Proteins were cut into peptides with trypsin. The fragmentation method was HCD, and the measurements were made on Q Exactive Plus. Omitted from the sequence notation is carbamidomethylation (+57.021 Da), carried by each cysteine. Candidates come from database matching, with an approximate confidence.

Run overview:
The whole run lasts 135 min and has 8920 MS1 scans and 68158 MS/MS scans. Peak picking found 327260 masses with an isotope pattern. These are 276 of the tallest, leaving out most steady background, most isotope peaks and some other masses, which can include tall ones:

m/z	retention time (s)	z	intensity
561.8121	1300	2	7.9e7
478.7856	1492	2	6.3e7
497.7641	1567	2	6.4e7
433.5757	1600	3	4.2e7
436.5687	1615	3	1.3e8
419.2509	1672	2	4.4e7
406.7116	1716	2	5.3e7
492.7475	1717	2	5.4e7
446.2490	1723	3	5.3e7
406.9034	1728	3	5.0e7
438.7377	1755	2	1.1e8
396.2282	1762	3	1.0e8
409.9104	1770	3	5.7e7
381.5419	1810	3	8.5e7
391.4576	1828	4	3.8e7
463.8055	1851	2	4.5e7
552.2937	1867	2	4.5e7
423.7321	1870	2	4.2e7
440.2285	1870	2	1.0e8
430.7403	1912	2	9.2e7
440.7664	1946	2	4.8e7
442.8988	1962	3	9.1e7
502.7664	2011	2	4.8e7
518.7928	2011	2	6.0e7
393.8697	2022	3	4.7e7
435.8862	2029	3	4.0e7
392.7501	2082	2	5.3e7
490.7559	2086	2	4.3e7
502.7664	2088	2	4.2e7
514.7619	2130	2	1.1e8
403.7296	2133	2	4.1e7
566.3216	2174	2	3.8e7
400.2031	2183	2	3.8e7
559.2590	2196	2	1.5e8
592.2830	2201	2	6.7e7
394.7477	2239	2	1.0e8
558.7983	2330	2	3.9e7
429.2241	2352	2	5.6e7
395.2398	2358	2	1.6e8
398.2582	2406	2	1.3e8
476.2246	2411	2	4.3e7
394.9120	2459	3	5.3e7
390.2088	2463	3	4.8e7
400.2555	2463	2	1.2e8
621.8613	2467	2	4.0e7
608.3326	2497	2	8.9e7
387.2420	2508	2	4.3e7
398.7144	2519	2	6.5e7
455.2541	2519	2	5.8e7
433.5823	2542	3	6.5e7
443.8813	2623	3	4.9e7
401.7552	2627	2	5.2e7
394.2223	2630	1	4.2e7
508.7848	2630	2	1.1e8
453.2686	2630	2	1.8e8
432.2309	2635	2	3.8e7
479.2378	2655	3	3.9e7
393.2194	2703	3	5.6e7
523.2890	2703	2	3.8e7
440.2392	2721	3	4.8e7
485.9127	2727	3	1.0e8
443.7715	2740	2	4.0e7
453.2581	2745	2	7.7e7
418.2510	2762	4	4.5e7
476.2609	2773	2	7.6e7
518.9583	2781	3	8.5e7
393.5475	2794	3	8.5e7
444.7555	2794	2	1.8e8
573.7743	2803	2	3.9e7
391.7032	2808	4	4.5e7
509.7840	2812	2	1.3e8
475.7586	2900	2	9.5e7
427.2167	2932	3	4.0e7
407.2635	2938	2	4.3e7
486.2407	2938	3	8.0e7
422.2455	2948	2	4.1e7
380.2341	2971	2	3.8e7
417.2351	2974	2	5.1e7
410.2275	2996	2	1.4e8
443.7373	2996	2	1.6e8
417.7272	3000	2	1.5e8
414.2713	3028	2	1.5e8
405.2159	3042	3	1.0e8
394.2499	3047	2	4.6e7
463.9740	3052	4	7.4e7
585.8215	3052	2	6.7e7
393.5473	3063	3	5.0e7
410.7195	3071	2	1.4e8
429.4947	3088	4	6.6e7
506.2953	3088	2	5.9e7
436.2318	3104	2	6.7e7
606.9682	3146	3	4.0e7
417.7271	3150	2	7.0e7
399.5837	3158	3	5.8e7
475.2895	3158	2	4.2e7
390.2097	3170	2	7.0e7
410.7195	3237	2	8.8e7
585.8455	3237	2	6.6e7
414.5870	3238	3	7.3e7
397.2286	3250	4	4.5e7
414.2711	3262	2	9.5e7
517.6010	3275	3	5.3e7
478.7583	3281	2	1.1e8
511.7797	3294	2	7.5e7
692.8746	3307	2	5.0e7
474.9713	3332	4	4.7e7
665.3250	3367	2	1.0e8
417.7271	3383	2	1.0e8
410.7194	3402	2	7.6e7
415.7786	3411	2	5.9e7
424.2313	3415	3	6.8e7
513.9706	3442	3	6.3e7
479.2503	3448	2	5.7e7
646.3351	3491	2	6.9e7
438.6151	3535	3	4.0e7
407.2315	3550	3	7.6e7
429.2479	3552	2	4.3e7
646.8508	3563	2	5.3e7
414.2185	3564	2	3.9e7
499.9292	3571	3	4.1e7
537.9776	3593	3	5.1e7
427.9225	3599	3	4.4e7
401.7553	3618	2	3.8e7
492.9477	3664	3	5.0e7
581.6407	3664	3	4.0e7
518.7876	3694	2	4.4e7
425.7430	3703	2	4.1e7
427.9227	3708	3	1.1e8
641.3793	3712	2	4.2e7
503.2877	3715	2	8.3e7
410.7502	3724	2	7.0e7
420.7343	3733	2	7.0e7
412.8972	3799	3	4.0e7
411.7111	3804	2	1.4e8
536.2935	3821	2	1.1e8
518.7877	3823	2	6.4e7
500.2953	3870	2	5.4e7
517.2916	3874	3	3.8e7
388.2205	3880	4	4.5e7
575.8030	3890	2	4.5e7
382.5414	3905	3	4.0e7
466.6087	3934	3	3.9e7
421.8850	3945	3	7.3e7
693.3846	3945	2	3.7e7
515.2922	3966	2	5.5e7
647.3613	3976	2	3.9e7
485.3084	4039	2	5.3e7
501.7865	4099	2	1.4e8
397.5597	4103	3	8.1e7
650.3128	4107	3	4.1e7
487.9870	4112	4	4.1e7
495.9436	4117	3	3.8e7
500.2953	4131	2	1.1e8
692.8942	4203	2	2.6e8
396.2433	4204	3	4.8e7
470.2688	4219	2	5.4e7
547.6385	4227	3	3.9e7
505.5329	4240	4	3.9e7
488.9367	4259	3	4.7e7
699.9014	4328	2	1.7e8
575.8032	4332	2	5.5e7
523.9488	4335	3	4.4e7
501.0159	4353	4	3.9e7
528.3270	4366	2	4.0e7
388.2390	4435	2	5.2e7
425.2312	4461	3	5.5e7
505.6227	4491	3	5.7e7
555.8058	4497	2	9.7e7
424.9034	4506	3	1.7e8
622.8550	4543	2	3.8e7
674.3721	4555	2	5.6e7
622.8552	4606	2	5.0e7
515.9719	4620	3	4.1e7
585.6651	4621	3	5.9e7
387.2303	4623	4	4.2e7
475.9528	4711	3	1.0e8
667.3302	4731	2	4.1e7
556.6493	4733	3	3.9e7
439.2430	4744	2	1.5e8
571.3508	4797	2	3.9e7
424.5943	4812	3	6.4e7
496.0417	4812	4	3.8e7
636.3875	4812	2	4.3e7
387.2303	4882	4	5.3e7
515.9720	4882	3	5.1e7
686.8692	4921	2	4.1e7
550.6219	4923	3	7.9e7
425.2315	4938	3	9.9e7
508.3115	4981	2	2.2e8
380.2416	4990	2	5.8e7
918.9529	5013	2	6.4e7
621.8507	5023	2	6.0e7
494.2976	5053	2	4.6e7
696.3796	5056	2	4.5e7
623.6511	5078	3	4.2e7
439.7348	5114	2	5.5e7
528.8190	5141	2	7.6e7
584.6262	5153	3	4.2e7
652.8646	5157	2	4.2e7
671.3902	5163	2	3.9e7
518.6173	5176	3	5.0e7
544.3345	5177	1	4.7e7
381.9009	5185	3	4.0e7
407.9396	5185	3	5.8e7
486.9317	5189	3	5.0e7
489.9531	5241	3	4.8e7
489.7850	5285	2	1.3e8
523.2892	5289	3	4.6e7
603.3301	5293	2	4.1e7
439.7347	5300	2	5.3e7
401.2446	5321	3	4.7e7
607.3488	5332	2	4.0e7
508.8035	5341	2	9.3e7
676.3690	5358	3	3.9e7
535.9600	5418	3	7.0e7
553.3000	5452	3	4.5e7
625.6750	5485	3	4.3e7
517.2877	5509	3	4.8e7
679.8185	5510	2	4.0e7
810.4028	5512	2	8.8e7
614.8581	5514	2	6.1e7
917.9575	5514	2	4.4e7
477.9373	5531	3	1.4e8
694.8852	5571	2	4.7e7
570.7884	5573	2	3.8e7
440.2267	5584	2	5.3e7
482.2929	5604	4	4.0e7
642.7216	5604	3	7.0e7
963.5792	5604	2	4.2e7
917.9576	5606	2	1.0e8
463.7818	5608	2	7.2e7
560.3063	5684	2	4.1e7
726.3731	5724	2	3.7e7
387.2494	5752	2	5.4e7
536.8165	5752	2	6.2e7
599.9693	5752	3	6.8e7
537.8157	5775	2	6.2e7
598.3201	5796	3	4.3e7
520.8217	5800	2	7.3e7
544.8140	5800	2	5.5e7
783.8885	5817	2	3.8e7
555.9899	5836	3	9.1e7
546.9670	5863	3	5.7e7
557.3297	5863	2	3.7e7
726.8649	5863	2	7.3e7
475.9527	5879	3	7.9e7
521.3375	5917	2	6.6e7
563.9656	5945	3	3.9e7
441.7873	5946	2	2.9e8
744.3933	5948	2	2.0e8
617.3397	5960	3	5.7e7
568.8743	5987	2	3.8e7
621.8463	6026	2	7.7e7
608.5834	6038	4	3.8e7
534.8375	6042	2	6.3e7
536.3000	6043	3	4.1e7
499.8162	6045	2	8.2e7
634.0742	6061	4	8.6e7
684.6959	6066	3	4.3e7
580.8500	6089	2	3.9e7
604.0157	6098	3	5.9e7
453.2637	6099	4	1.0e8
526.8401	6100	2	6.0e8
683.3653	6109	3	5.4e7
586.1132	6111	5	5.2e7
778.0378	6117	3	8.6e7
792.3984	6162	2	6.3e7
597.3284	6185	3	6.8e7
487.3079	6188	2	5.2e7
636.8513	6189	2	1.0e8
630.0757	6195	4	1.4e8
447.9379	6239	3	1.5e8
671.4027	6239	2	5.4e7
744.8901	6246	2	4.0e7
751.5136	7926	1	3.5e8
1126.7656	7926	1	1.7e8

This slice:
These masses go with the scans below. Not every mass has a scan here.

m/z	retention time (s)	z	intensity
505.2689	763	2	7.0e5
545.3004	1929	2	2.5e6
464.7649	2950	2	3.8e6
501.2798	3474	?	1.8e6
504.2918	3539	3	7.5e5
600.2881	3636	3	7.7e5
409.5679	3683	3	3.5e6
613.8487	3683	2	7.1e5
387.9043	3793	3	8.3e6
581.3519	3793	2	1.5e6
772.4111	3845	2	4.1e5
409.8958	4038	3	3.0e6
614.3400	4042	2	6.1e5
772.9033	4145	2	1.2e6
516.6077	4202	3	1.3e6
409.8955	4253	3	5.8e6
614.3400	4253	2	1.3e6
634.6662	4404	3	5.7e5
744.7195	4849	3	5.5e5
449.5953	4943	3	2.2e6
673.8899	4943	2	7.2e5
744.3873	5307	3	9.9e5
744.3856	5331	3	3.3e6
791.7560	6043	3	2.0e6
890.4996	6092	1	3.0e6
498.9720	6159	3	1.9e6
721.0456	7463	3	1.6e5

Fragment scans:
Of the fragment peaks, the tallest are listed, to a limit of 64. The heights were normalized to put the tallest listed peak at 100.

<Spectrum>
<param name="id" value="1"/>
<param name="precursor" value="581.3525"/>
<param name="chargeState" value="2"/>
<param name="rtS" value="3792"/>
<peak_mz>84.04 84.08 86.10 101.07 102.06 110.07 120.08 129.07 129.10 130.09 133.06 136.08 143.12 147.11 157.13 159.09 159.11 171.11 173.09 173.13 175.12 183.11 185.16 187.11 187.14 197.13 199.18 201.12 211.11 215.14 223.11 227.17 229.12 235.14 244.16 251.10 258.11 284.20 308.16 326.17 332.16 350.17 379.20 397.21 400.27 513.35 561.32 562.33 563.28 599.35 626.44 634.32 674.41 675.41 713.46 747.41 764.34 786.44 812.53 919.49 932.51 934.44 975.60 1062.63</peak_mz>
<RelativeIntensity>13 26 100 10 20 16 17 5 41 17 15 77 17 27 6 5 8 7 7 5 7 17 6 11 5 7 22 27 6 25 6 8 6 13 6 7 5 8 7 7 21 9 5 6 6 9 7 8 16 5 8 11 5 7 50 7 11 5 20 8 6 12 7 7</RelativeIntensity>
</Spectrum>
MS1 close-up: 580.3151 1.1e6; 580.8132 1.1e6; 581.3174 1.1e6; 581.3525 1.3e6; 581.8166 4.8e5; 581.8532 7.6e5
Marked peaks: 147.11 is y1; 244.16 is y2; 400.27 is y3; 513.35 is y4; 626.44 is y5; 713.46 is y6; 812.53 is y7; 975.60 is y8; 1062.63 is y9; 187.11 is b2; 350.17 is b3; 129.10 is y1-H2O; 130.09 is y1-NH3; 332.16 is b3-H2O; 159.11 is a2; 173.13 is int SI-CO; 183.11 is int SI-H2O; 199.18 is int II-CO; 201.12 is int SI; 223.11 is int SY-CO; 227.17 is int II; 251.10 is int SY; 84.08 is imm. K-NH3; 86.10 is imm. L/I; 136.08 is imm. Y
Interpretation: VSYVSIIRPK
Reliability: near certain
Probably co-isolated: EITALAPSTMK (2+, m/z 581.31): 379.20 is y3; 563.28 is y5; 634.32 is y6; 747.41 is y7; 919.49 is y9

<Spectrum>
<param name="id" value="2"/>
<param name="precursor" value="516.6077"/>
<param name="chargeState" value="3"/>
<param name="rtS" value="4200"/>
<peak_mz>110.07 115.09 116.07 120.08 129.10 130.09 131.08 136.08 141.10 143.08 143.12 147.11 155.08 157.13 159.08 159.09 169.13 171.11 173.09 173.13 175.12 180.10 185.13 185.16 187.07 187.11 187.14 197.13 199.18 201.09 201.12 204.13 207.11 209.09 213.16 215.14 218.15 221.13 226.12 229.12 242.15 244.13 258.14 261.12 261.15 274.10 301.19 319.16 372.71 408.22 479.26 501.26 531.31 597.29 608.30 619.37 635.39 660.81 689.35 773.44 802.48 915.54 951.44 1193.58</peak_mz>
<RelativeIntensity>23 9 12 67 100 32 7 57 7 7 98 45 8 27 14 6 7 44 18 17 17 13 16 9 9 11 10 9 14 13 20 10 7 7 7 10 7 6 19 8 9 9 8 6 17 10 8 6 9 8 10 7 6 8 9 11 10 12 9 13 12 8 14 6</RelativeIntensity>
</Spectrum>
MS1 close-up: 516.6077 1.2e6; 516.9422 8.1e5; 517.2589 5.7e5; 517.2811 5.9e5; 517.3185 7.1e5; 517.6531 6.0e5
Marked peaks: 147.11 is y1; 261.15 is y2; 131.08 is y2^2+; 408.22 is y3; 479.26 is y4; 608.30 is y5; 951.44 is y8; 1193.58 is y10; 597.29 is y10^2+; 689.35 is y12^2+; 171.11 is b2; 242.15 is b3; 129.10 is y1-H2O; 130.09 is y1-NH3; 244.13 is y2-NH3; 143.12 is a2; 120.08 is imm. F
Interpretation: AVAINKDDLEAFNK
Reliability: near certain

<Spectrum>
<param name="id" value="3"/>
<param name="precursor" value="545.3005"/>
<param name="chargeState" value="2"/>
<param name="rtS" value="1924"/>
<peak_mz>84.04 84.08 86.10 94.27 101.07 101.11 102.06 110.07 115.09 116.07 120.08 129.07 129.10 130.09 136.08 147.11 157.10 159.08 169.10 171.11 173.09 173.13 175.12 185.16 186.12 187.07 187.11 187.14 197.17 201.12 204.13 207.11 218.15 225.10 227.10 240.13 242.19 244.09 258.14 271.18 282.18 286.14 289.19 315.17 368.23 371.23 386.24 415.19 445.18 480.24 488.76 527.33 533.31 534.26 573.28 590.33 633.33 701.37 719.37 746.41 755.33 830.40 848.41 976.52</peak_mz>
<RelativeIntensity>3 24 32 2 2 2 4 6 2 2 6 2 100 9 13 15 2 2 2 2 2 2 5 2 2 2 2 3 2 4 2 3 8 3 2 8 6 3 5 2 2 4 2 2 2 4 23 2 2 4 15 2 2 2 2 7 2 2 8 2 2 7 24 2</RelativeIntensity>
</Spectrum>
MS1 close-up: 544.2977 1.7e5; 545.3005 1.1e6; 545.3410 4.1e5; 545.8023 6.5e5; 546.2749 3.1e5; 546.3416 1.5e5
Marked peaks: 147.11 is y1; 218.15 is y2; 289.19 is y3; 386.24 is y4; 590.33 is y6; 719.37 is y7; 848.41 is y8; 488.76 is y9^2+; 242.19 is b2; 371.23 is b3; 129.10 is y1-H2O; 130.09 is y1-NH3; 201.12 is y2-NH3; 271.18 is y3-H2O; 830.40 is y8-H2O; 480.24 is y9-NH3^2+; 159.08 is int EG-CO; 169.10 is int PA; 187.07 is int EG; 240.13 is int PAA; 258.14 is int KE; 84.04 is imm. E-H2O; 84.08 is imm. K-NH3; 86.10 is imm. L/I; 101.11 is imm. K; 102.06 is imm. E; 120.08 is imm. F
Interpretation: IKEEGFPAAK
Reliability: near certain

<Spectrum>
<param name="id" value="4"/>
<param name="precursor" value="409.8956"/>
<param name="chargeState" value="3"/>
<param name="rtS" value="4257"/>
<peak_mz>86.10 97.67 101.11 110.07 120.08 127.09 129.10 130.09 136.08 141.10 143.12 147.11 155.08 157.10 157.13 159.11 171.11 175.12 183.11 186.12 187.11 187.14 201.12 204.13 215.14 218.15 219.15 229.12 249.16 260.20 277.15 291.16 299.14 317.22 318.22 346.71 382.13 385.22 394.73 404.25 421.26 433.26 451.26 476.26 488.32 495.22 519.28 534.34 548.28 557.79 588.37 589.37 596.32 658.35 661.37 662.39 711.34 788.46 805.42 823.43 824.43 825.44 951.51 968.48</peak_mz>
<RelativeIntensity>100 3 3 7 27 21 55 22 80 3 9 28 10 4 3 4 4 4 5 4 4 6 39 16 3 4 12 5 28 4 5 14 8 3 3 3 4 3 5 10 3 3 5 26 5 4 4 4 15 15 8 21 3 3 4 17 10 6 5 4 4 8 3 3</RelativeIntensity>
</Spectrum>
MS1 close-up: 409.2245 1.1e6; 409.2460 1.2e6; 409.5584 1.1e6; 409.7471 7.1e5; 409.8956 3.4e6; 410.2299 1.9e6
Marked peaks: 147.11 is y1; 204.13 is y2; 291.16 is y3; 404.25 is y4; 519.28 is y5; 788.46 is y7; 394.73 is y7^2+; 951.51 is y8; 476.26 is y8^2+; 557.79 is y9^2+; 277.15 is b2; 824.43 is b6; 129.10 is y1-H2O; 130.09 is y1-NH3; 186.12 is y2-H2O; 187.11 is y2-NH3; 658.35 is y6-NH3; 249.16 is a2; 183.11 is int LS-H2O; 201.12 is int LS; 229.12 is int N(deam)L; 385.22 is int LRN(deam); 433.26 is int YLR; 548.28 is int YLRN(deam); 596.32 is int YYLR; 86.10 is imm. L/I; 101.11 is imm. K; 136.08 is imm. Y
Interpretation: LYYLRN(deam)LSGK
Reliability: near certain

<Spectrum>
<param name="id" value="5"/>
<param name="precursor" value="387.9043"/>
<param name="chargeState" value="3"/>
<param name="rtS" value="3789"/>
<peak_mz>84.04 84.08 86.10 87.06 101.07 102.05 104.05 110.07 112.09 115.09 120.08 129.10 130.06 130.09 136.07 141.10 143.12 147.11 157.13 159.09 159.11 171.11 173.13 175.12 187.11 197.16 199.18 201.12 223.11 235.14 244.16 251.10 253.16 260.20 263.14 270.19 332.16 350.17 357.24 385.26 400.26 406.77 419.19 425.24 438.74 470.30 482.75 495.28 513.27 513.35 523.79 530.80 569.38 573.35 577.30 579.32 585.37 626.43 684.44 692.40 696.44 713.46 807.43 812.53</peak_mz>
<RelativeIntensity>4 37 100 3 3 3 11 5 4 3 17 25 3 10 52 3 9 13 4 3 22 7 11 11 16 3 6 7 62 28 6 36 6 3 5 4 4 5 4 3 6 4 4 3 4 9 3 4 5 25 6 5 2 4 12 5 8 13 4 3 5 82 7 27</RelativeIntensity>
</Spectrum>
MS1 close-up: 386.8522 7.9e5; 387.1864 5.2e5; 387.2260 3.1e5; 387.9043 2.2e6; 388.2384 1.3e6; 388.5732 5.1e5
Same neutral mass as scan 1, in a different charge state and at about the same time. Shared peaks include scan 1's b3, y1, y2, y3, y4, y5, y6 and y7.
Marked peaks: 147.11 is y1; 244.16 is y2; 400.26 is y3; 513.35 is y4; 626.43 is y5; 713.46 is y6; 357.24 is y6^2+; 812.53 is y7; 406.77 is y7^2+; 187.11 is b2; 350.17 is b3; 129.10 is y1-H2O; 130.09 is y1-NH3; 696.44 is y6-NH3; 332.16 is b3-H2O; 159.11 is a2; 173.13 is int SI-CO; 201.12 is int SI; 223.11 is int SY-CO; 235.14 is int YV-CO; 251.10 is int SY; 263.14 is int YV; 270.19 is int IR; 470.30 is int SIIR; 84.08 is imm. K-NH3; 86.10 is imm. L/I; 112.09 is imm. R-NH3; 136.07 is imm. Y
Interpretation: VSYVSIIRPK
Reliability: near certain

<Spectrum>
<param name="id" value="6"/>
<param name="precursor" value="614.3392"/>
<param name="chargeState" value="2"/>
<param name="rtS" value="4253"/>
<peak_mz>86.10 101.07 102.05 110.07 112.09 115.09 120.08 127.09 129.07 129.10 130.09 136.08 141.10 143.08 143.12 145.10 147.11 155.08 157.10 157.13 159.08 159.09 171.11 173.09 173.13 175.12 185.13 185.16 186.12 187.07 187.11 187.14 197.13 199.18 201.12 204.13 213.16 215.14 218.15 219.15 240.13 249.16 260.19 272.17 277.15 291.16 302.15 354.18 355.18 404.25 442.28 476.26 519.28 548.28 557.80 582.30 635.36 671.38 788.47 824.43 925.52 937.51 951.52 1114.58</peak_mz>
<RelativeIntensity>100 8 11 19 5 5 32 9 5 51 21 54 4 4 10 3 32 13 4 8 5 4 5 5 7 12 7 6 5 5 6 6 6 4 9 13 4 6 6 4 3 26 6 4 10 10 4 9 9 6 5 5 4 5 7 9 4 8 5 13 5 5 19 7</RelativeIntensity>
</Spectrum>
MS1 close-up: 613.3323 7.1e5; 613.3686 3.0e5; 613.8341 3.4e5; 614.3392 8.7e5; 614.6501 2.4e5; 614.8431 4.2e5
Same neutral mass as scan 4, in a different charge state and at about the same time. Recurring here: that scan's y2, y3, y4, y5, y7, y8, y8^2+ and y9^2+.
Marked peaks: 147.11 is y1; 204.13 is y2; 291.16 is y3; 404.25 is y4; 519.28 is y5; 788.47 is y7; 951.52 is y8; 476.26 is y8^2+; 1114.58 is y9; 557.80 is y9^2+; 277.15 is b2; 824.43 is b6; 937.51 is b7; 129.10 is y1-H2O; 130.09 is y1-NH3; 186.12 is y2-H2O; 187.11 is y2-NH3; 249.16 is a2; 173.13 is int LS-CO; 201.12 is int LS; 548.28 is int YLRN(deam); 86.10 is imm. L/I; 112.09 is imm. R-NH3; 136.08 is imm. Y
Interpretation: LYYLRN(deam)LSGK
Reliability: near certain

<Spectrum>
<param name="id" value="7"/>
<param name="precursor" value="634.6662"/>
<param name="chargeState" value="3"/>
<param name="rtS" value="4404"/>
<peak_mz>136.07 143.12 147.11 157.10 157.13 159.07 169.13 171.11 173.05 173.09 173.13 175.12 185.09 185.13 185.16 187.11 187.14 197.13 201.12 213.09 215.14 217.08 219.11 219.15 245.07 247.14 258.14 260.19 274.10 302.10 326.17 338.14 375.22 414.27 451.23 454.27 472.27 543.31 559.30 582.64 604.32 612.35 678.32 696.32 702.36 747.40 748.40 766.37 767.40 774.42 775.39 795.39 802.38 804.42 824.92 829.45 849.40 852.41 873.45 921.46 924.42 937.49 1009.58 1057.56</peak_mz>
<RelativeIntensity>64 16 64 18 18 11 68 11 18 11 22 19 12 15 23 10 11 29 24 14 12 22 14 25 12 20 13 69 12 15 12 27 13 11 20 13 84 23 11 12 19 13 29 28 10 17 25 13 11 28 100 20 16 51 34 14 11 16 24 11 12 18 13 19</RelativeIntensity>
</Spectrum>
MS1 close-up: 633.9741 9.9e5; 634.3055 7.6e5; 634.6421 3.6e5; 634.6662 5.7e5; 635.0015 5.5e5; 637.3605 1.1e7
Marked peaks: 147.11 is y1; 260.19 is y2; 414.27 is y4; 748.40 is y7; 775.39 is y14^2+; 824.92 is y15^2+; 873.45 is y16^2+; 582.64 is y16^3+; 157.10 is b2; 454.27 is y5-NH3; 136.07 is imm. Y
Interpretation: GVPVSQARPFN(deam)NYGPGLK
Reliability: toss-up
Alternative assignments: GVPVSQ(deam)ARPFNNYGPGLK - long shot
Same sequence; the site is what is uncertain.

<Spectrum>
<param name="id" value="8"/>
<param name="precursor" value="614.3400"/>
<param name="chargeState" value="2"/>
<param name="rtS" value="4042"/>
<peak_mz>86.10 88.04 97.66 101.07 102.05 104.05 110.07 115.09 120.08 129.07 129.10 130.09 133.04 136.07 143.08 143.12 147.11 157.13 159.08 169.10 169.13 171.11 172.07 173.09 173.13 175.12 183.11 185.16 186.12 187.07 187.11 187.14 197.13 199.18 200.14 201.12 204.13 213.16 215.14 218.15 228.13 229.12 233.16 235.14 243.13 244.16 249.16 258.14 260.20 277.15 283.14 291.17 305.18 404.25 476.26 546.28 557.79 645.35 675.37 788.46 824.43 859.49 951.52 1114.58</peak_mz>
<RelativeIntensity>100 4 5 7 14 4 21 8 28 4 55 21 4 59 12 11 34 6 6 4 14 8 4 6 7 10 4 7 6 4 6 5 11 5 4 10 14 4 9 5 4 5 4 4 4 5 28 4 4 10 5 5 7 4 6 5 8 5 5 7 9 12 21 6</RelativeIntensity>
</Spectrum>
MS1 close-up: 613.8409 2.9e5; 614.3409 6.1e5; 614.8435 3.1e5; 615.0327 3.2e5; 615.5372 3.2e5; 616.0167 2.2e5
Same neutral mass as scan 4, in a different charge state, but 4 min earlier. Shared peaks include that scan's y1, y2, y3, y4, y7, y8, y8^2+ and y9^2+.
Marked peaks: 147.11 is y1; 204.13 is y2; 291.17 is y3; 404.25 is y4; 675.37 is y6; 788.46 is y7; 951.52 is y8; 476.26 is y8^2+; 1114.58 is y9; 557.79 is y9^2+; 277.15 is b2; 824.43 is b6; 129.10 is y1-H2O; 130.09 is y1-NH3; 186.12 is y2-H2O; 187.11 is y2-NH3; 249.16 is a2; 173.13 is int LS-CO; 183.11 is int LS-H2O; 201.12 is int LS; 229.12 is int N(deam)L; 258.14 is int LSG; 86.10 is imm. L/I; 136.07 is imm. Y
Interpretation: LYYLRN(deam)LSGK
Reliability: near certain

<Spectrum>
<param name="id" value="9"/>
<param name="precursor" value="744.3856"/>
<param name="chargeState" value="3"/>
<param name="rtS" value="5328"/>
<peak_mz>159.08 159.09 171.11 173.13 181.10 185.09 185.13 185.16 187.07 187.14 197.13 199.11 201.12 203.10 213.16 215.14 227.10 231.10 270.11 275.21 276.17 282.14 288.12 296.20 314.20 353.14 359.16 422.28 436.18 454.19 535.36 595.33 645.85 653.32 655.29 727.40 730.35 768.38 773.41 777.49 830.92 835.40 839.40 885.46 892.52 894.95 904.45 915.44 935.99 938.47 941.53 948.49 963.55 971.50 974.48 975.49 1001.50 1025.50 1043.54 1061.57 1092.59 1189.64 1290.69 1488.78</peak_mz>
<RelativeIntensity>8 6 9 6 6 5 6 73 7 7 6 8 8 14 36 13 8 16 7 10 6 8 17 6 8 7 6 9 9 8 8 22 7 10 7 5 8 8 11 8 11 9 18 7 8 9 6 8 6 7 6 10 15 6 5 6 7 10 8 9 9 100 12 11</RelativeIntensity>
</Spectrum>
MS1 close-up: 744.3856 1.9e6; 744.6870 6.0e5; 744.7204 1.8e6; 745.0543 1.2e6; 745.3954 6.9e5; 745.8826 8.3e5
Marked peaks: 275.21 is y2; 422.28 is y3; 535.36 is y4; 777.49 is y6; 892.52 is y7; 963.55 is y8; 1092.59 is y9; 1189.64 is y10; 595.33 is y10^2+; 1290.69 is y11; 645.85 is y11^2+; 1488.78 is y13; 773.41 is y14^2+; 830.92 is y15^2+; 894.95 is y17^2+; 213.16 is b2; 314.20 is b3; 296.20 is b3-H2O; 185.16 is a2; 159.08 is int EG-CO; 171.11 is int PT-CO; 181.10 is int PT-H2O; 185.09 is int TT-H2O; 187.07 is int EG; 187.14 is int IT-CO; 197.13 is int IT-H2O; 199.11 is int PT; 203.10 is int TT; 215.14 is int IT; 227.10 is int PE; 231.10 is int TE; 270.11 is int N(deam)GP; 276.17 is int FK; 288.12 is int TEG; 359.16 is int TEGA; 655.29 is int PEADEI
Interpretation: VITEGAN(deam)GPTTPEADEILFKK
Reliability: near certain

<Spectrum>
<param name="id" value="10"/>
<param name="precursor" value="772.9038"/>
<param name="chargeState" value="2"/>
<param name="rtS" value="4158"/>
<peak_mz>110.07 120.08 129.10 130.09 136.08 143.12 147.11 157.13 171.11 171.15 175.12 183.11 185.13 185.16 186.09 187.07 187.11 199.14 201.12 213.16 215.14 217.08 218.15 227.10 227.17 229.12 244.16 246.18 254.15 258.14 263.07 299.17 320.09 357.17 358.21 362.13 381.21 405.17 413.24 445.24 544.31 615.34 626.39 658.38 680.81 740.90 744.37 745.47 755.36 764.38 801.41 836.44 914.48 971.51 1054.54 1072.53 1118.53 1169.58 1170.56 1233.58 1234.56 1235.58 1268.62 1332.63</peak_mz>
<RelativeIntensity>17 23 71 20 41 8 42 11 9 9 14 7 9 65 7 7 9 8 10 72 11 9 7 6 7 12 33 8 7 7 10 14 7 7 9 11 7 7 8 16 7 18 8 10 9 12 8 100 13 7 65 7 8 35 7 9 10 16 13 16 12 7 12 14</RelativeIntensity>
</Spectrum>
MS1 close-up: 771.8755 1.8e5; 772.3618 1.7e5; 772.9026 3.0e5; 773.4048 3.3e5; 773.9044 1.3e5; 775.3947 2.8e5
Marked peaks: 147.11 is y1; 244.16 is y2; 358.21 is y3; 445.24 is y4; 544.31 is y5; 615.34 is y6; 744.37 is y7; 914.48 is y9; 971.51 is y10; 1118.53 is y11; 1233.58 is y12; 1332.63 is y13; 213.16 is b2; 801.41 is b8; 129.10 is y1-H2O; 130.09 is y1-NH3; 1054.54 is y11-CH4SO; 1169.58 is b12-H2O; 1170.56 is b12-NH3; 185.16 is a2; 740.90 is precursor-CH4SO^2+; 764.38 is precursor-NH3^2+; 143.12 is int GI-CO; 171.11 is int GI; 171.15 is int VV-CO; 187.07 is int GE; 187.11 is int VS; 199.14 is int VV; 258.14 is int AVS; 263.07 is int N(deam)M(ox); 320.09 is int N(deam)M(ox)G; 357.17 is int GIGE; 362.13 is int VN(deam)M(ox)
Interpretation: IVVN(deam)M(ox)GIGEAVSNPK
Reliability: near certain

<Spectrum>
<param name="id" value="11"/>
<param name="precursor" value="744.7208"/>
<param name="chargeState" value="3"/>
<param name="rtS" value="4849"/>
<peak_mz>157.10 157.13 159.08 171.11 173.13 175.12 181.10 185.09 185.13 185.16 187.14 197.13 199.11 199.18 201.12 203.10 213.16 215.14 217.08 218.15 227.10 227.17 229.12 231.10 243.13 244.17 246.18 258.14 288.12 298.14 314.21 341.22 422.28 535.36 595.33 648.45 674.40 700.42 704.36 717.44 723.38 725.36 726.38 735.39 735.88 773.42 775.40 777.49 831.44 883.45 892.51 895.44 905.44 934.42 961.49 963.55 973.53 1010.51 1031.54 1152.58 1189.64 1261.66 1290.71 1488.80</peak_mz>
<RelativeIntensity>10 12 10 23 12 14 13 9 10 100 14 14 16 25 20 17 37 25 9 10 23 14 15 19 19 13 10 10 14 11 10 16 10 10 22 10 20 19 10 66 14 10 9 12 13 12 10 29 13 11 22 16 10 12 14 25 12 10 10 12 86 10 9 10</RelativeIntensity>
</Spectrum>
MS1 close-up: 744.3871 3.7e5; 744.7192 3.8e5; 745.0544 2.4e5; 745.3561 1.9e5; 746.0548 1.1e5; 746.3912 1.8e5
Marked peaks: 422.28 is y3; 535.36 is y4; 648.45 is y5; 777.49 is y6; 892.51 is y7; 963.55 is y8; 1189.64 is y10; 595.33 is y10^2+; 1290.71 is y11; 1488.80 is y13; 773.42 is y14^2+; 213.16 is b2; 314.21 is b3; 725.36 is b8-H2O; 185.16 is a2; 288.12 is int TEG; 298.14 is int PEA
Interpretation: VITEGAN(deam)GPTTPEADEILFKK picked at isotope +1
Reliability: very likely

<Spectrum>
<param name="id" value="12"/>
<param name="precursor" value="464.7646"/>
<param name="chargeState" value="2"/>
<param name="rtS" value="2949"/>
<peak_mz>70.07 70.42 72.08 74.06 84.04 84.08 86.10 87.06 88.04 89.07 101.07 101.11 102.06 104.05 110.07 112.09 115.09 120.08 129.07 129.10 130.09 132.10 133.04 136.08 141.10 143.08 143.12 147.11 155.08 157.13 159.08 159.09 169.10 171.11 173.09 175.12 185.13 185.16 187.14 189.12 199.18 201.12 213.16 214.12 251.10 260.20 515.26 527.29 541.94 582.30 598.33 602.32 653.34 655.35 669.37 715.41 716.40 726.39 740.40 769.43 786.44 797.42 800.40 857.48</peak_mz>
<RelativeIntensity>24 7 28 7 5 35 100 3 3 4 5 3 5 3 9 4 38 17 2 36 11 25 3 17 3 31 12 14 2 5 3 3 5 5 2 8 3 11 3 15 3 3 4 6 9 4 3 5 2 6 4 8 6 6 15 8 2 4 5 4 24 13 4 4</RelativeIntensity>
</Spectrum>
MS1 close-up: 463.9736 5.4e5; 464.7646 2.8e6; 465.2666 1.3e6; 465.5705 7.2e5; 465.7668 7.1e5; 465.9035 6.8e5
Marked peaks: 132.10 is y1; 189.12 is y2; 602.32 is y6; 715.41 is y7; 786.44 is y8; 857.48 is y9; 143.08 is b2; 214.12 is b3; 669.37 is b7; 740.40 is b8; 797.42 is b9; 171.11 is y2-H2O; 115.09 is a2; 769.43 is a9; 101.07 is int AG-CO; 129.07 is int AG; 157.13 is int AL-CO; 185.13 is int AL; 86.10 is imm. L/I; 88.04 is imm. D; 112.09 is imm. R-NH3
Interpretation: AAALRADAGL
Reliability: near certain

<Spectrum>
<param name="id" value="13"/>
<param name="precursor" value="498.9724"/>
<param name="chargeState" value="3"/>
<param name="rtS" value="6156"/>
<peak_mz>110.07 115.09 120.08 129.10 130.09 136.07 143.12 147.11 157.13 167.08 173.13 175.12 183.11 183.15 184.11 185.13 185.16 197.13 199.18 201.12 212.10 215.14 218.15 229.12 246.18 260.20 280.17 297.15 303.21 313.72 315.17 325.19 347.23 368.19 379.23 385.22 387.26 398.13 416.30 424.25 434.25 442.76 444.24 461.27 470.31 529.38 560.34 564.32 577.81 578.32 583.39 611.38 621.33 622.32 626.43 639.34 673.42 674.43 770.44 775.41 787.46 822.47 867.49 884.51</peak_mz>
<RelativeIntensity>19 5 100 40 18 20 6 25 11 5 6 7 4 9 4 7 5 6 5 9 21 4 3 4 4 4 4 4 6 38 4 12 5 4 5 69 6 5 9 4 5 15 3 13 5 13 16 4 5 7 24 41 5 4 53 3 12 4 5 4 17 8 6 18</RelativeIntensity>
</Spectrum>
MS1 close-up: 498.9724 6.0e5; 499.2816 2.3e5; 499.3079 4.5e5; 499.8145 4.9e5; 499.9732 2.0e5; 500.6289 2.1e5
Marked peaks: 147.11 is y1; 246.18 is y2; 347.23 is y3; 461.27 is y4; 560.34 is y5; 673.42 is y6; 787.46 is y7; 884.51 is y8; 442.76 is y8^2+; 385.22 is b3; 611.38 is b5; 822.47 is b7; 129.10 is y1-H2O; 130.09 is y1-NH3; 444.24 is y4-NH3; 770.44 is y7-NH3; 867.49 is y8-NH3; 434.25 is y8-NH3^2+; 368.19 is b3-NH3; 184.11 is b3-H2O^2+; 583.39 is a5; 297.15 is int VNT-H2O; 315.17 is int VNT; 325.19 is int IPN; 424.25 is int PNLV; 639.34 is int PNLVNT
Interpretation: RLDLIPNLVNTVK
Reliability: near certain

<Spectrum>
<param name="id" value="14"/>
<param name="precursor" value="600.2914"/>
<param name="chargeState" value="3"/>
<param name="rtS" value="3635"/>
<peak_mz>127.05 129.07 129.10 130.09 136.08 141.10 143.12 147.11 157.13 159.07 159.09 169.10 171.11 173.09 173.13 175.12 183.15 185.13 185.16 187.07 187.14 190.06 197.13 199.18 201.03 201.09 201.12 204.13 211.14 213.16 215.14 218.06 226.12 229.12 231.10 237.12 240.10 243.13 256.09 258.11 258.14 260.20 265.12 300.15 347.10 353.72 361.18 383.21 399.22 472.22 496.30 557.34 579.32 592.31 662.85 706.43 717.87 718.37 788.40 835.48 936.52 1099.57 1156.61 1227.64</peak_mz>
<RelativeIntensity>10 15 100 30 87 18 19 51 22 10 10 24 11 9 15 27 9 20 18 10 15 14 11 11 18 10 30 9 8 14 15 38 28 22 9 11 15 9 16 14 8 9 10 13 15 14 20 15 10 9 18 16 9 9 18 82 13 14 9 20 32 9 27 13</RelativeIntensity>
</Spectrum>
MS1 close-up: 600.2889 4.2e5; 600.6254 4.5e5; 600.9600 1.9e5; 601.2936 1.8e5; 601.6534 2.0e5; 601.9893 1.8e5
Marked peaks: 175.12 is y1; 383.21 is y3; 496.30 is y4; 706.43 is y6; 353.72 is y6^2+; 835.48 is y7; 936.52 is y8; 1099.57 is y9; 1156.61 is y10; 1227.64 is y11; 662.85 is y12^2+; 218.06 is b2; 347.10 is b3; 717.87 is y13-H2O^2+; 718.37 is y13-NH3^2+; 190.06 is a2; 226.12 is int PAG; 136.08 is imm. Y
Interpretation: GCEQPAGYTEPILHAR
Reliability: near certain

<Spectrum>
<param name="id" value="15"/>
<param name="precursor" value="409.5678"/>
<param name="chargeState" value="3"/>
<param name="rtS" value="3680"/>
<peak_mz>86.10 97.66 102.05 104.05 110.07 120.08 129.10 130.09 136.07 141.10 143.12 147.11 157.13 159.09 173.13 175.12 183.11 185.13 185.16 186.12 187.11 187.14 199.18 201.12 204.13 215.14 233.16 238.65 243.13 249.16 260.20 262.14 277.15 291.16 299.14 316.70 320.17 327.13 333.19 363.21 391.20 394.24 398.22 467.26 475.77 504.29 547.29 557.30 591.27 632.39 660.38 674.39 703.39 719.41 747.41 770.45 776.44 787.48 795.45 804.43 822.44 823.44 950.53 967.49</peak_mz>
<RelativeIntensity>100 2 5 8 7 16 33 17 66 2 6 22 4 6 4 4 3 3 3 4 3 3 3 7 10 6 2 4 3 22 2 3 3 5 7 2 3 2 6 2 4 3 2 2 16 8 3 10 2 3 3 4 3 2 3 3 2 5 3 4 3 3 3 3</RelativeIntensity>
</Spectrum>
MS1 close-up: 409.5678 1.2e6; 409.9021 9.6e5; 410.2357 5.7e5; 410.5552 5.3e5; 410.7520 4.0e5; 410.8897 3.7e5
Compared with scan 6, the neutral mass is about 0.98 Da lighter. Shared peaks include that scan's b2, y1, y2 and y3. Shifted by that mass, divided by the ion's charge: that scan's b6 to 823.44, y7 to 787.48, y8 to 950.53, y8^2+ to 475.77, y9^2+ to 557.30.
Marked peaks: 147.11 is y1; 204.13 is y2; 291.16 is y3; 674.39 is y6; 787.48 is y7; 394.24 is y7^2+; 950.53 is y8; 475.77 is y8^2+; 557.30 is y9^2+; 277.15 is b2; 823.44 is b6; 129.10 is y1-H2O; 130.09 is y1-NH3; 186.12 is y2-H2O; 187.11 is y2-NH3; 770.45 is y7-NH3; 249.16 is a2; 795.45 is a6; 173.13 is int LS-CO; 183.11 is int LS-H2O; 201.12 is int LS; 299.14 is int YY-CO; 327.13 is int YY; 86.10 is imm. L/I; 136.07 is imm. Y
Interpretation: LYYLRNLSGK
Reliability: near certain

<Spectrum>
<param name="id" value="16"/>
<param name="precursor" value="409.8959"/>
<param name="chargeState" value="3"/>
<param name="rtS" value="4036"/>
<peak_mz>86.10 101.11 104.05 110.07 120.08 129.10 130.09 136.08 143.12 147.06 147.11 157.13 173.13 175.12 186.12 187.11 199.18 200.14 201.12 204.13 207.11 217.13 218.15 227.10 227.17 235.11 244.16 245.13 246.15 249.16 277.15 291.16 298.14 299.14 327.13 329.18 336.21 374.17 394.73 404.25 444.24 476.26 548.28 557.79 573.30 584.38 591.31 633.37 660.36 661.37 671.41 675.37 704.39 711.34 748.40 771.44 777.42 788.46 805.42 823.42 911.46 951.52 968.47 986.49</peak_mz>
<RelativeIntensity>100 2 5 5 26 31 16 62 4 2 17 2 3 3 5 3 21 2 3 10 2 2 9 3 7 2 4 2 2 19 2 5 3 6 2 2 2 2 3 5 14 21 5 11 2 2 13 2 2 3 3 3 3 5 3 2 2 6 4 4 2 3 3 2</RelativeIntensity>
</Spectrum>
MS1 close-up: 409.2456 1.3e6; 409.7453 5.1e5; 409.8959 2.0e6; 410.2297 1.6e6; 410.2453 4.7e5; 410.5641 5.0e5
The same neutral mass as scan 8, in a different charge state and at about the same time. The peaks in common include scan 8's y2, y3, y4, y6, y7, y8, y8^2+ and y9^2+.
Marked peaks: 147.11 is y1; 204.13 is y2; 291.16 is y3; 404.25 is y4; 675.37 is y6; 788.46 is y7; 394.73 is y7^2+; 951.52 is y8; 476.26 is y8^2+; 557.79 is y9^2+; 277.15 is b2; 129.10 is y1-H2O; 130.09 is y1-NH3; 186.12 is y2-H2O; 187.11 is y2-NH3; 329.18 is y6-H2O^2+; 771.44 is y7-NH3; 249.16 is a2; 173.13 is int LS-CO; 201.12 is int LS; 299.14 is int YY-CO; 327.13 is int YY; 548.28 is int YLRN(deam); 86.10 is imm. L/I; 101.11 is imm. K; 136.08 is imm. Y
Interpretation: LYYLRN(deam)LSGK
Reliability: near certain

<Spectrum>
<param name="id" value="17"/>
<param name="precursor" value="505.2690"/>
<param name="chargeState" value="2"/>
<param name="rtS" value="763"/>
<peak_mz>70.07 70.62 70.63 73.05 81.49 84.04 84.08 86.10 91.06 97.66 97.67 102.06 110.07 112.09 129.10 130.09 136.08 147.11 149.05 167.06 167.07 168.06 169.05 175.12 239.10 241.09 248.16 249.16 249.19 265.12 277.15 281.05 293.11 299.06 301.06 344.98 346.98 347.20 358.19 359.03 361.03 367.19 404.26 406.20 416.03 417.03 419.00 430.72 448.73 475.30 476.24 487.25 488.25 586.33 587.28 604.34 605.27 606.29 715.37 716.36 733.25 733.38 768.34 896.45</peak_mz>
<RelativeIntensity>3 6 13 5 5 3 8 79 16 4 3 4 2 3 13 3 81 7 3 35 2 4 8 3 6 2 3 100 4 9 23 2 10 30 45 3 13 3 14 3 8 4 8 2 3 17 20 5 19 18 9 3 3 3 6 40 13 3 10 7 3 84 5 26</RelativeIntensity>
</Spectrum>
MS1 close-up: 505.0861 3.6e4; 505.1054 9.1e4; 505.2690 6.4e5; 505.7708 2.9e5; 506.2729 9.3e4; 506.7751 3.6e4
Marked peaks: 147.11 is y1; 404.26 is y3; 475.30 is y4; 604.34 is y5; 733.38 is y6; 367.19 is y6^2+; 896.45 is y7; 448.73 is y7^2+; 277.15 is b2; 406.20 is b3; 129.10 is y1-H2O; 130.09 is y1-NH3; 586.33 is y5-H2O; 715.37 is y6-H2O; 358.19 is y6-H2O^2+; 249.16 is a2; 265.12 is int YE-CO; 293.11 is int YE; 84.04 is imm. E-H2O; 84.08 is imm. K-NH3; 86.10 is imm. L/I; 102.06 is imm. E; 112.09 is imm. R-NH3; 136.08 is imm. Y
Interpretation: LYEEATRK
Reliability: very likely

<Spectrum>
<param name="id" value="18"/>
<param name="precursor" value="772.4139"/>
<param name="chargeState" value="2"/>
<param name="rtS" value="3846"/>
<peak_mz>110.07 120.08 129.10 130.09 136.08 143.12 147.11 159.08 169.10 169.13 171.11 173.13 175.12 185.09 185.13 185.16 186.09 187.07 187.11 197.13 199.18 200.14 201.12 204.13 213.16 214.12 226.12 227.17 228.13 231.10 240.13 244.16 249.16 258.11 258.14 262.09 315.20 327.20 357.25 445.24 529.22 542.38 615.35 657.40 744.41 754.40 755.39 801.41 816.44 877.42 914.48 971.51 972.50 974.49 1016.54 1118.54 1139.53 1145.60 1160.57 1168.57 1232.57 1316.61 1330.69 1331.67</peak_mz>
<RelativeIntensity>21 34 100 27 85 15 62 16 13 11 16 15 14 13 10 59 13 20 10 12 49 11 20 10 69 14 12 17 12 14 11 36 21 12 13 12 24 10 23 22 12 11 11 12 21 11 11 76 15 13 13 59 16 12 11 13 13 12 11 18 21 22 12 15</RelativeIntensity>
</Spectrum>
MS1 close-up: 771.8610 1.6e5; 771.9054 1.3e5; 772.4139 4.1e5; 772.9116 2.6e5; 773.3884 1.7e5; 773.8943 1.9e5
Compared with scan 10, this peptide measures about 0.98 Da lighter. Recurring here: that scan's b2, y1, y2, y4, y6, y9, y10 and y11. Shifted by that mass: scan 10's y12 to 1232.57, y13 to 1331.67.
Marked peaks: 147.11 is y1; 244.16 is y2; 445.24 is y4; 615.35 is y6; 801.41 is y8; 914.48 is y9; 971.51 is y10; 1118.54 is y11; 1232.57 is y12; 1331.67 is y13; 213.16 is b2; 129.10 is y1-H2O; 130.09 is y1-NH3; 185.16 is a2; 228.13 is int GIG; 240.13 is int AVS-H2O; 258.11 is int GEA; 258.14 is int AVS
Interpretation: IVVNM(ox)GIGEAVSNPK
Reliability: near certain

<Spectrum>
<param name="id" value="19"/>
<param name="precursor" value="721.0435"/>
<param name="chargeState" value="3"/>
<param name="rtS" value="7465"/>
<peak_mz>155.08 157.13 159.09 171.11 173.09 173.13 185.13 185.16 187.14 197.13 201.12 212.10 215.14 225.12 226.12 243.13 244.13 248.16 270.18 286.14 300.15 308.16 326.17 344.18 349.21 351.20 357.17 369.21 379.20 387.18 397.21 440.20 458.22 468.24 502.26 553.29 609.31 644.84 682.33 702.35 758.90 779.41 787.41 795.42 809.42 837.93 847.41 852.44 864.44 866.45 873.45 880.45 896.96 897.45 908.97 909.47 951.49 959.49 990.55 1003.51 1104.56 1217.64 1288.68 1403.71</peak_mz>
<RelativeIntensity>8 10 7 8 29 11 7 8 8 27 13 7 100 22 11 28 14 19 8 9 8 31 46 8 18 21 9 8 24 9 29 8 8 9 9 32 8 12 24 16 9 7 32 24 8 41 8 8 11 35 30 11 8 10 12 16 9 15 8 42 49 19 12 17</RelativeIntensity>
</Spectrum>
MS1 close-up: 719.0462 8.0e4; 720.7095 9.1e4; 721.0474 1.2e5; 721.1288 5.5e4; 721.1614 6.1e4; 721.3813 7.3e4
Marked peaks: 248.16 is y2; 349.21 is y3; 553.29 is y5; 682.33 is y6; 795.42 is y7; 866.45 is y8; 1003.51 is y9; 502.26 is y9^2+; 1104.56 is y10; 1217.64 is y11; 1288.68 is y12; 644.84 is y12^2+; 1403.71 is y13; 702.35 is y13^2+; 758.90 is y14^2+; 787.41 is y15^2+; 837.93 is y16^2+; 873.45 is y17^2+; 908.97 is y18^2+; 959.49 is y19^2+; 243.13 is b2; 344.18 is b3; 864.44 is y17-H2O^2+; 225.12 is b2-H2O; 326.17 is b3-H2O; 397.21 is b4-H2O; 468.24 is b5-H2O; 897.45 is b18-H2O^2+; 215.14 is a2; 155.08 is int TA-H2O; 157.13 is int AL-CO; 171.11 is int GL; 173.09 is int TA; 185.13 is int AL; 226.12 is int TAA-H2O; 244.13 is int TAA; 286.14 is int GLD; 300.15 is int LDA; 357.17 is int GLDA; 387.18 is int TGLD; 909.47 is y18^2+ isotope
Interpretation: ELTAATGLDALTHAIEGFTTK picked at isotope +1
Reliability: near certain

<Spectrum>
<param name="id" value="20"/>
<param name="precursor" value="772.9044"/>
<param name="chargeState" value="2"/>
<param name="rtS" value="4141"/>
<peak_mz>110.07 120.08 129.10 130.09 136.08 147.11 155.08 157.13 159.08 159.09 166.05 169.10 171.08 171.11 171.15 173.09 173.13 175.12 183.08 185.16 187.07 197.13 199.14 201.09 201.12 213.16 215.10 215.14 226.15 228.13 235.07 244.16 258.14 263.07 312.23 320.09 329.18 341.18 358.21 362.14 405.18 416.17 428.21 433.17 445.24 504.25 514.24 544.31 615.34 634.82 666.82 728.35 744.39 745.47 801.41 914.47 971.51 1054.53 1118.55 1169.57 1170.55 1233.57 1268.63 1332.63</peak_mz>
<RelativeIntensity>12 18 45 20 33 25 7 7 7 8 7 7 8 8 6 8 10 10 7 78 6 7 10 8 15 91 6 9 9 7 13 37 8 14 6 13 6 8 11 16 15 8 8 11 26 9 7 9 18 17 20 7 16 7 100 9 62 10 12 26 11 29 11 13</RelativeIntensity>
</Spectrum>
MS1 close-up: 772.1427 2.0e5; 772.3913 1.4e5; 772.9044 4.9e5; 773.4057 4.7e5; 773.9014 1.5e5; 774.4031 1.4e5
Same precursor as scan 10 and at about the same time. Shared peaks include that scan's y3, y4, y5, y6, y10, y11, y12 and y13.
Marked peaks: 147.11 is y1; 244.16 is y2; 358.21 is y3; 445.24 is y4; 544.31 is y5; 615.34 is y6; 971.51 is y10; 1118.55 is y11; 1233.57 is y12; 1332.63 is y13; 666.82 is y13^2+; 213.16 is b2; 312.23 is b3; 744.39 is b7; 801.41 is b8; 129.10 is y1-H2O; 130.09 is y1-NH3; 226.15 is y2-H2O; 341.18 is y3-NH3; 428.21 is y4-NH3; 634.82 is y13-CH4SO^2+; 1169.57 is b12-H2O; 1170.55 is b12-NH3; 185.16 is a2; 159.08 is int GE-CO; 171.11 is int GI; 171.15 is int VV-CO; 173.09 is int EA-CO; 183.08 is int EA-H2O; 187.07 is int GE; 199.14 is int VV; 201.09 is int EA; 215.10 is int VN(deam); 228.13 is int GIG; 235.07 is int N(deam)M(ox)-CO; 258.14 is int AVS; 263.07 is int N(deam)M(ox); 320.09 is int N(deam)M(ox)G; 362.14 is int VN(deam)M(ox); 433.17 is int N(deam)M(ox)GI
Interpretation: IVVN(deam)M(ox)GIGEAVSNPK
Reliability: near certain

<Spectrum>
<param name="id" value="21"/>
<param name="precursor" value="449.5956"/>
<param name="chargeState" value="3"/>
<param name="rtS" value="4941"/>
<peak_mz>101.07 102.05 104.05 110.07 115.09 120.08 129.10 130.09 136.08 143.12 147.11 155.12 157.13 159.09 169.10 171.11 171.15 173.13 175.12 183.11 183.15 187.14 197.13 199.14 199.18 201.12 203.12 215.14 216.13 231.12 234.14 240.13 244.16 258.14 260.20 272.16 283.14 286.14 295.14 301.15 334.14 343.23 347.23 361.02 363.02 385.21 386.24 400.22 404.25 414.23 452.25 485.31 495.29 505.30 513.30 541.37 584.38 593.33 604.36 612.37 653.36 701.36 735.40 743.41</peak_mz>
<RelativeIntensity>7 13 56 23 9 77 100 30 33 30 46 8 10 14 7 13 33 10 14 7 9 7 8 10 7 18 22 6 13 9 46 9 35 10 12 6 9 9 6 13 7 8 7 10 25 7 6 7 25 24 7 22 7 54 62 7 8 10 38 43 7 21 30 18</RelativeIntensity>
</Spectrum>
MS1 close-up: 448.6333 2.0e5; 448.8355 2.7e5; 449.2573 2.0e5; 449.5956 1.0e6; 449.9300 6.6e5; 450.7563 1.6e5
Marked peaks: 147.11 is y1; 234.14 is y2; 347.23 is y3; 404.25 is y4; 505.30 is y5; 604.36 is y6; 735.40 is y7; 301.15 is b3; 414.23 is b4; 513.30 is b5; 612.37 is b6; 743.41 is b7; 129.10 is y1-H2O; 130.09 is y1-NH3; 216.13 is y2-H2O; 169.10 is b2-NH3; 283.14 is b3-H2O; 495.29 is b5-H2O; 485.31 is a5; 143.12 is int GI-CO; 171.11 is int GI; 171.15 is int VV-CO; 173.13 is int VT-CO; 183.11 is int VT-H2O; 199.14 is int VV; 201.12 is int VT; 203.12 is int VM-CO; 231.12 is int VM; 240.13 is int VTG-H2O; 258.14 is int VTG; 272.16 is int TGI; 286.14 is int GDL; 385.21 is int GDLV; 104.05 is imm. M
Interpretation: KGDLVVMVTGISK
Reliability: near certain

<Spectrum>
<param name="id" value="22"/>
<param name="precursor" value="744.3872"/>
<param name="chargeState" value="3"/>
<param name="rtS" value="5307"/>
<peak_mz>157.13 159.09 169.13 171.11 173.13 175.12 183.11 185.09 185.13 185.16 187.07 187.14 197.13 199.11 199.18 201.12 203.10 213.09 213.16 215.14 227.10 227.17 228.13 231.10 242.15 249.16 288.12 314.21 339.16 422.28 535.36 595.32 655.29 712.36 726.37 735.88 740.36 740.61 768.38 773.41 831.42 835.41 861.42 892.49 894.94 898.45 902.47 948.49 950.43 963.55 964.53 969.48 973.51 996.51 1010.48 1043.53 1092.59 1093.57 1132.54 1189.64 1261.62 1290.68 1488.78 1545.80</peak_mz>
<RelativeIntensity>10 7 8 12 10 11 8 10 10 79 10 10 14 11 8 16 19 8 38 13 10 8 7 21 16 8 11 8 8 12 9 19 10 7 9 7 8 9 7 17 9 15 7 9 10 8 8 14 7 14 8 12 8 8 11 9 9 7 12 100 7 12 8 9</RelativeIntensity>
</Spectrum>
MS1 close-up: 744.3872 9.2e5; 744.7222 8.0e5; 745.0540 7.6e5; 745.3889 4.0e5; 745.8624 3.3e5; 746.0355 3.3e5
Same precursor as scan 9 and at about the same time. The peaks in common include that scan's y8, y9, y10, y10^2+, y11, y13, y14^2+ and y17^2+.
Marked peaks: 422.28 is y3; 535.36 is y4; 963.55 is y8; 1092.59 is y9; 1189.64 is y10; 595.32 is y10^2+; 1290.68 is y11; 1488.78 is y13; 1545.80 is y14; 773.41 is y14^2+; 894.94 is y17^2+; 213.16 is b2; 314.21 is b3; 735.88 is y13-H2O^2+; 185.16 is a2; 171.11 is int PT-CO; 185.09 is int TT-H2O; 187.07 is int EG; 187.14 is int IT-CO; 197.13 is int IT-H2O; 199.11 is int PT; 199.18 is int IL-CO; 203.10 is int TT; 213.09 is int TE-H2O; 215.14 is int IT; 227.10 is int PE; 227.17 is int IL; 231.10 is int TE; 288.12 is int TEG; 655.29 is int PEADEI
Interpretation: VITEGAN(deam)GPTTPEADEILFKK
Reliability: very likely

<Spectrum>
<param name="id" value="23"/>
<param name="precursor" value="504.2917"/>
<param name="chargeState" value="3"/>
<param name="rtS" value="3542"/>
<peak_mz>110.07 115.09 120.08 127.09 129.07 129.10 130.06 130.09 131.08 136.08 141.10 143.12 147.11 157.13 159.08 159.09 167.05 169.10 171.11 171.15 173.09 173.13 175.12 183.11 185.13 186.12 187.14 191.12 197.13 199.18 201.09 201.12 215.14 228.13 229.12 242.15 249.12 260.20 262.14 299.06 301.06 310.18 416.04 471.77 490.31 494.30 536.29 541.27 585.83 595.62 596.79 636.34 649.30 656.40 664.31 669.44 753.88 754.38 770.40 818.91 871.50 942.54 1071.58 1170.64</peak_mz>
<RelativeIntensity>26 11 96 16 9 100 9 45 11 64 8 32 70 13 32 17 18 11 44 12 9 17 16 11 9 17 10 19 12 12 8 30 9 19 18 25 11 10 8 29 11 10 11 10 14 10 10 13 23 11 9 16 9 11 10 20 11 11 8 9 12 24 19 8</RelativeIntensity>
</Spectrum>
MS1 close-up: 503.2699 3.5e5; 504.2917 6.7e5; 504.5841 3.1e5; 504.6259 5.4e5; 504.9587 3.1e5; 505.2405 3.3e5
Marked peaks: 147.11 is y1; 669.44 is y6; 871.50 is y8; 942.54 is y9; 471.77 is y9^2+; 1071.58 is y10; 536.29 is y10^2+; 1170.64 is y11; 585.83 is y11^2+; 171.11 is b2; 242.15 is b3; 129.10 is y1-H2O; 130.09 is y1-NH3; 143.12 is a2; 228.13 is int GAV
Interpretation: LGAVVEASDVRPAVK
Reliability: near certain

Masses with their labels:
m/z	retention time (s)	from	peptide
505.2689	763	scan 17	LYEEATRK
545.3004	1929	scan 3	IKEEGFPAAK
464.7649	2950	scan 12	AAALRADAGL
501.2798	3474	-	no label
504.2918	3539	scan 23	LGAVVEASDVRPAVK
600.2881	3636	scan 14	GCEQPAGYTEPILHAR
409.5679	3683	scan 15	LYYLRNLSGK
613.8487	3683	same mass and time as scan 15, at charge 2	LYYLRNLSGK
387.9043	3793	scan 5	VSYVSIIRPK
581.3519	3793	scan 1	VSYVSIIRPK
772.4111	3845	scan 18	IVVNM(ox)GIGEAVSNPK
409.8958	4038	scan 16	LYYLRN(deam)LSGK
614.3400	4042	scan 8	LYYLRN(deam)LSGK
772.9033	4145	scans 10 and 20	IVVN(deam)M(ox)GIGEAVSNPK
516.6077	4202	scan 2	AVAINKDDLEAFNK
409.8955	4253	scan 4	LYYLRN(deam)LSGK
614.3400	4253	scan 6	LYYLRN(deam)LSGK
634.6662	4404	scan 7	GVPVSQARPFN(deam)NYGPGLK (uncertain)
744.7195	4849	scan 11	VITEGAN(deam)GPTTPEADEILFKK picked at isotope +1
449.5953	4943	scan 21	KGDLVVMVTGISK
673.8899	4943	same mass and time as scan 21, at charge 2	KGDLVVMVTGISK
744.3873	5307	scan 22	VITEGAN(deam)GPTTPEADEILFKK
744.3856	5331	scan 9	VITEGAN(deam)GPTTPEADEILFKK
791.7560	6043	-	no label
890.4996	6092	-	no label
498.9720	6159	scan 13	RLDLIPNLVNTVK
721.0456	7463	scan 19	ELTAATGLDALTHAIEGFTTK picked at isotope +1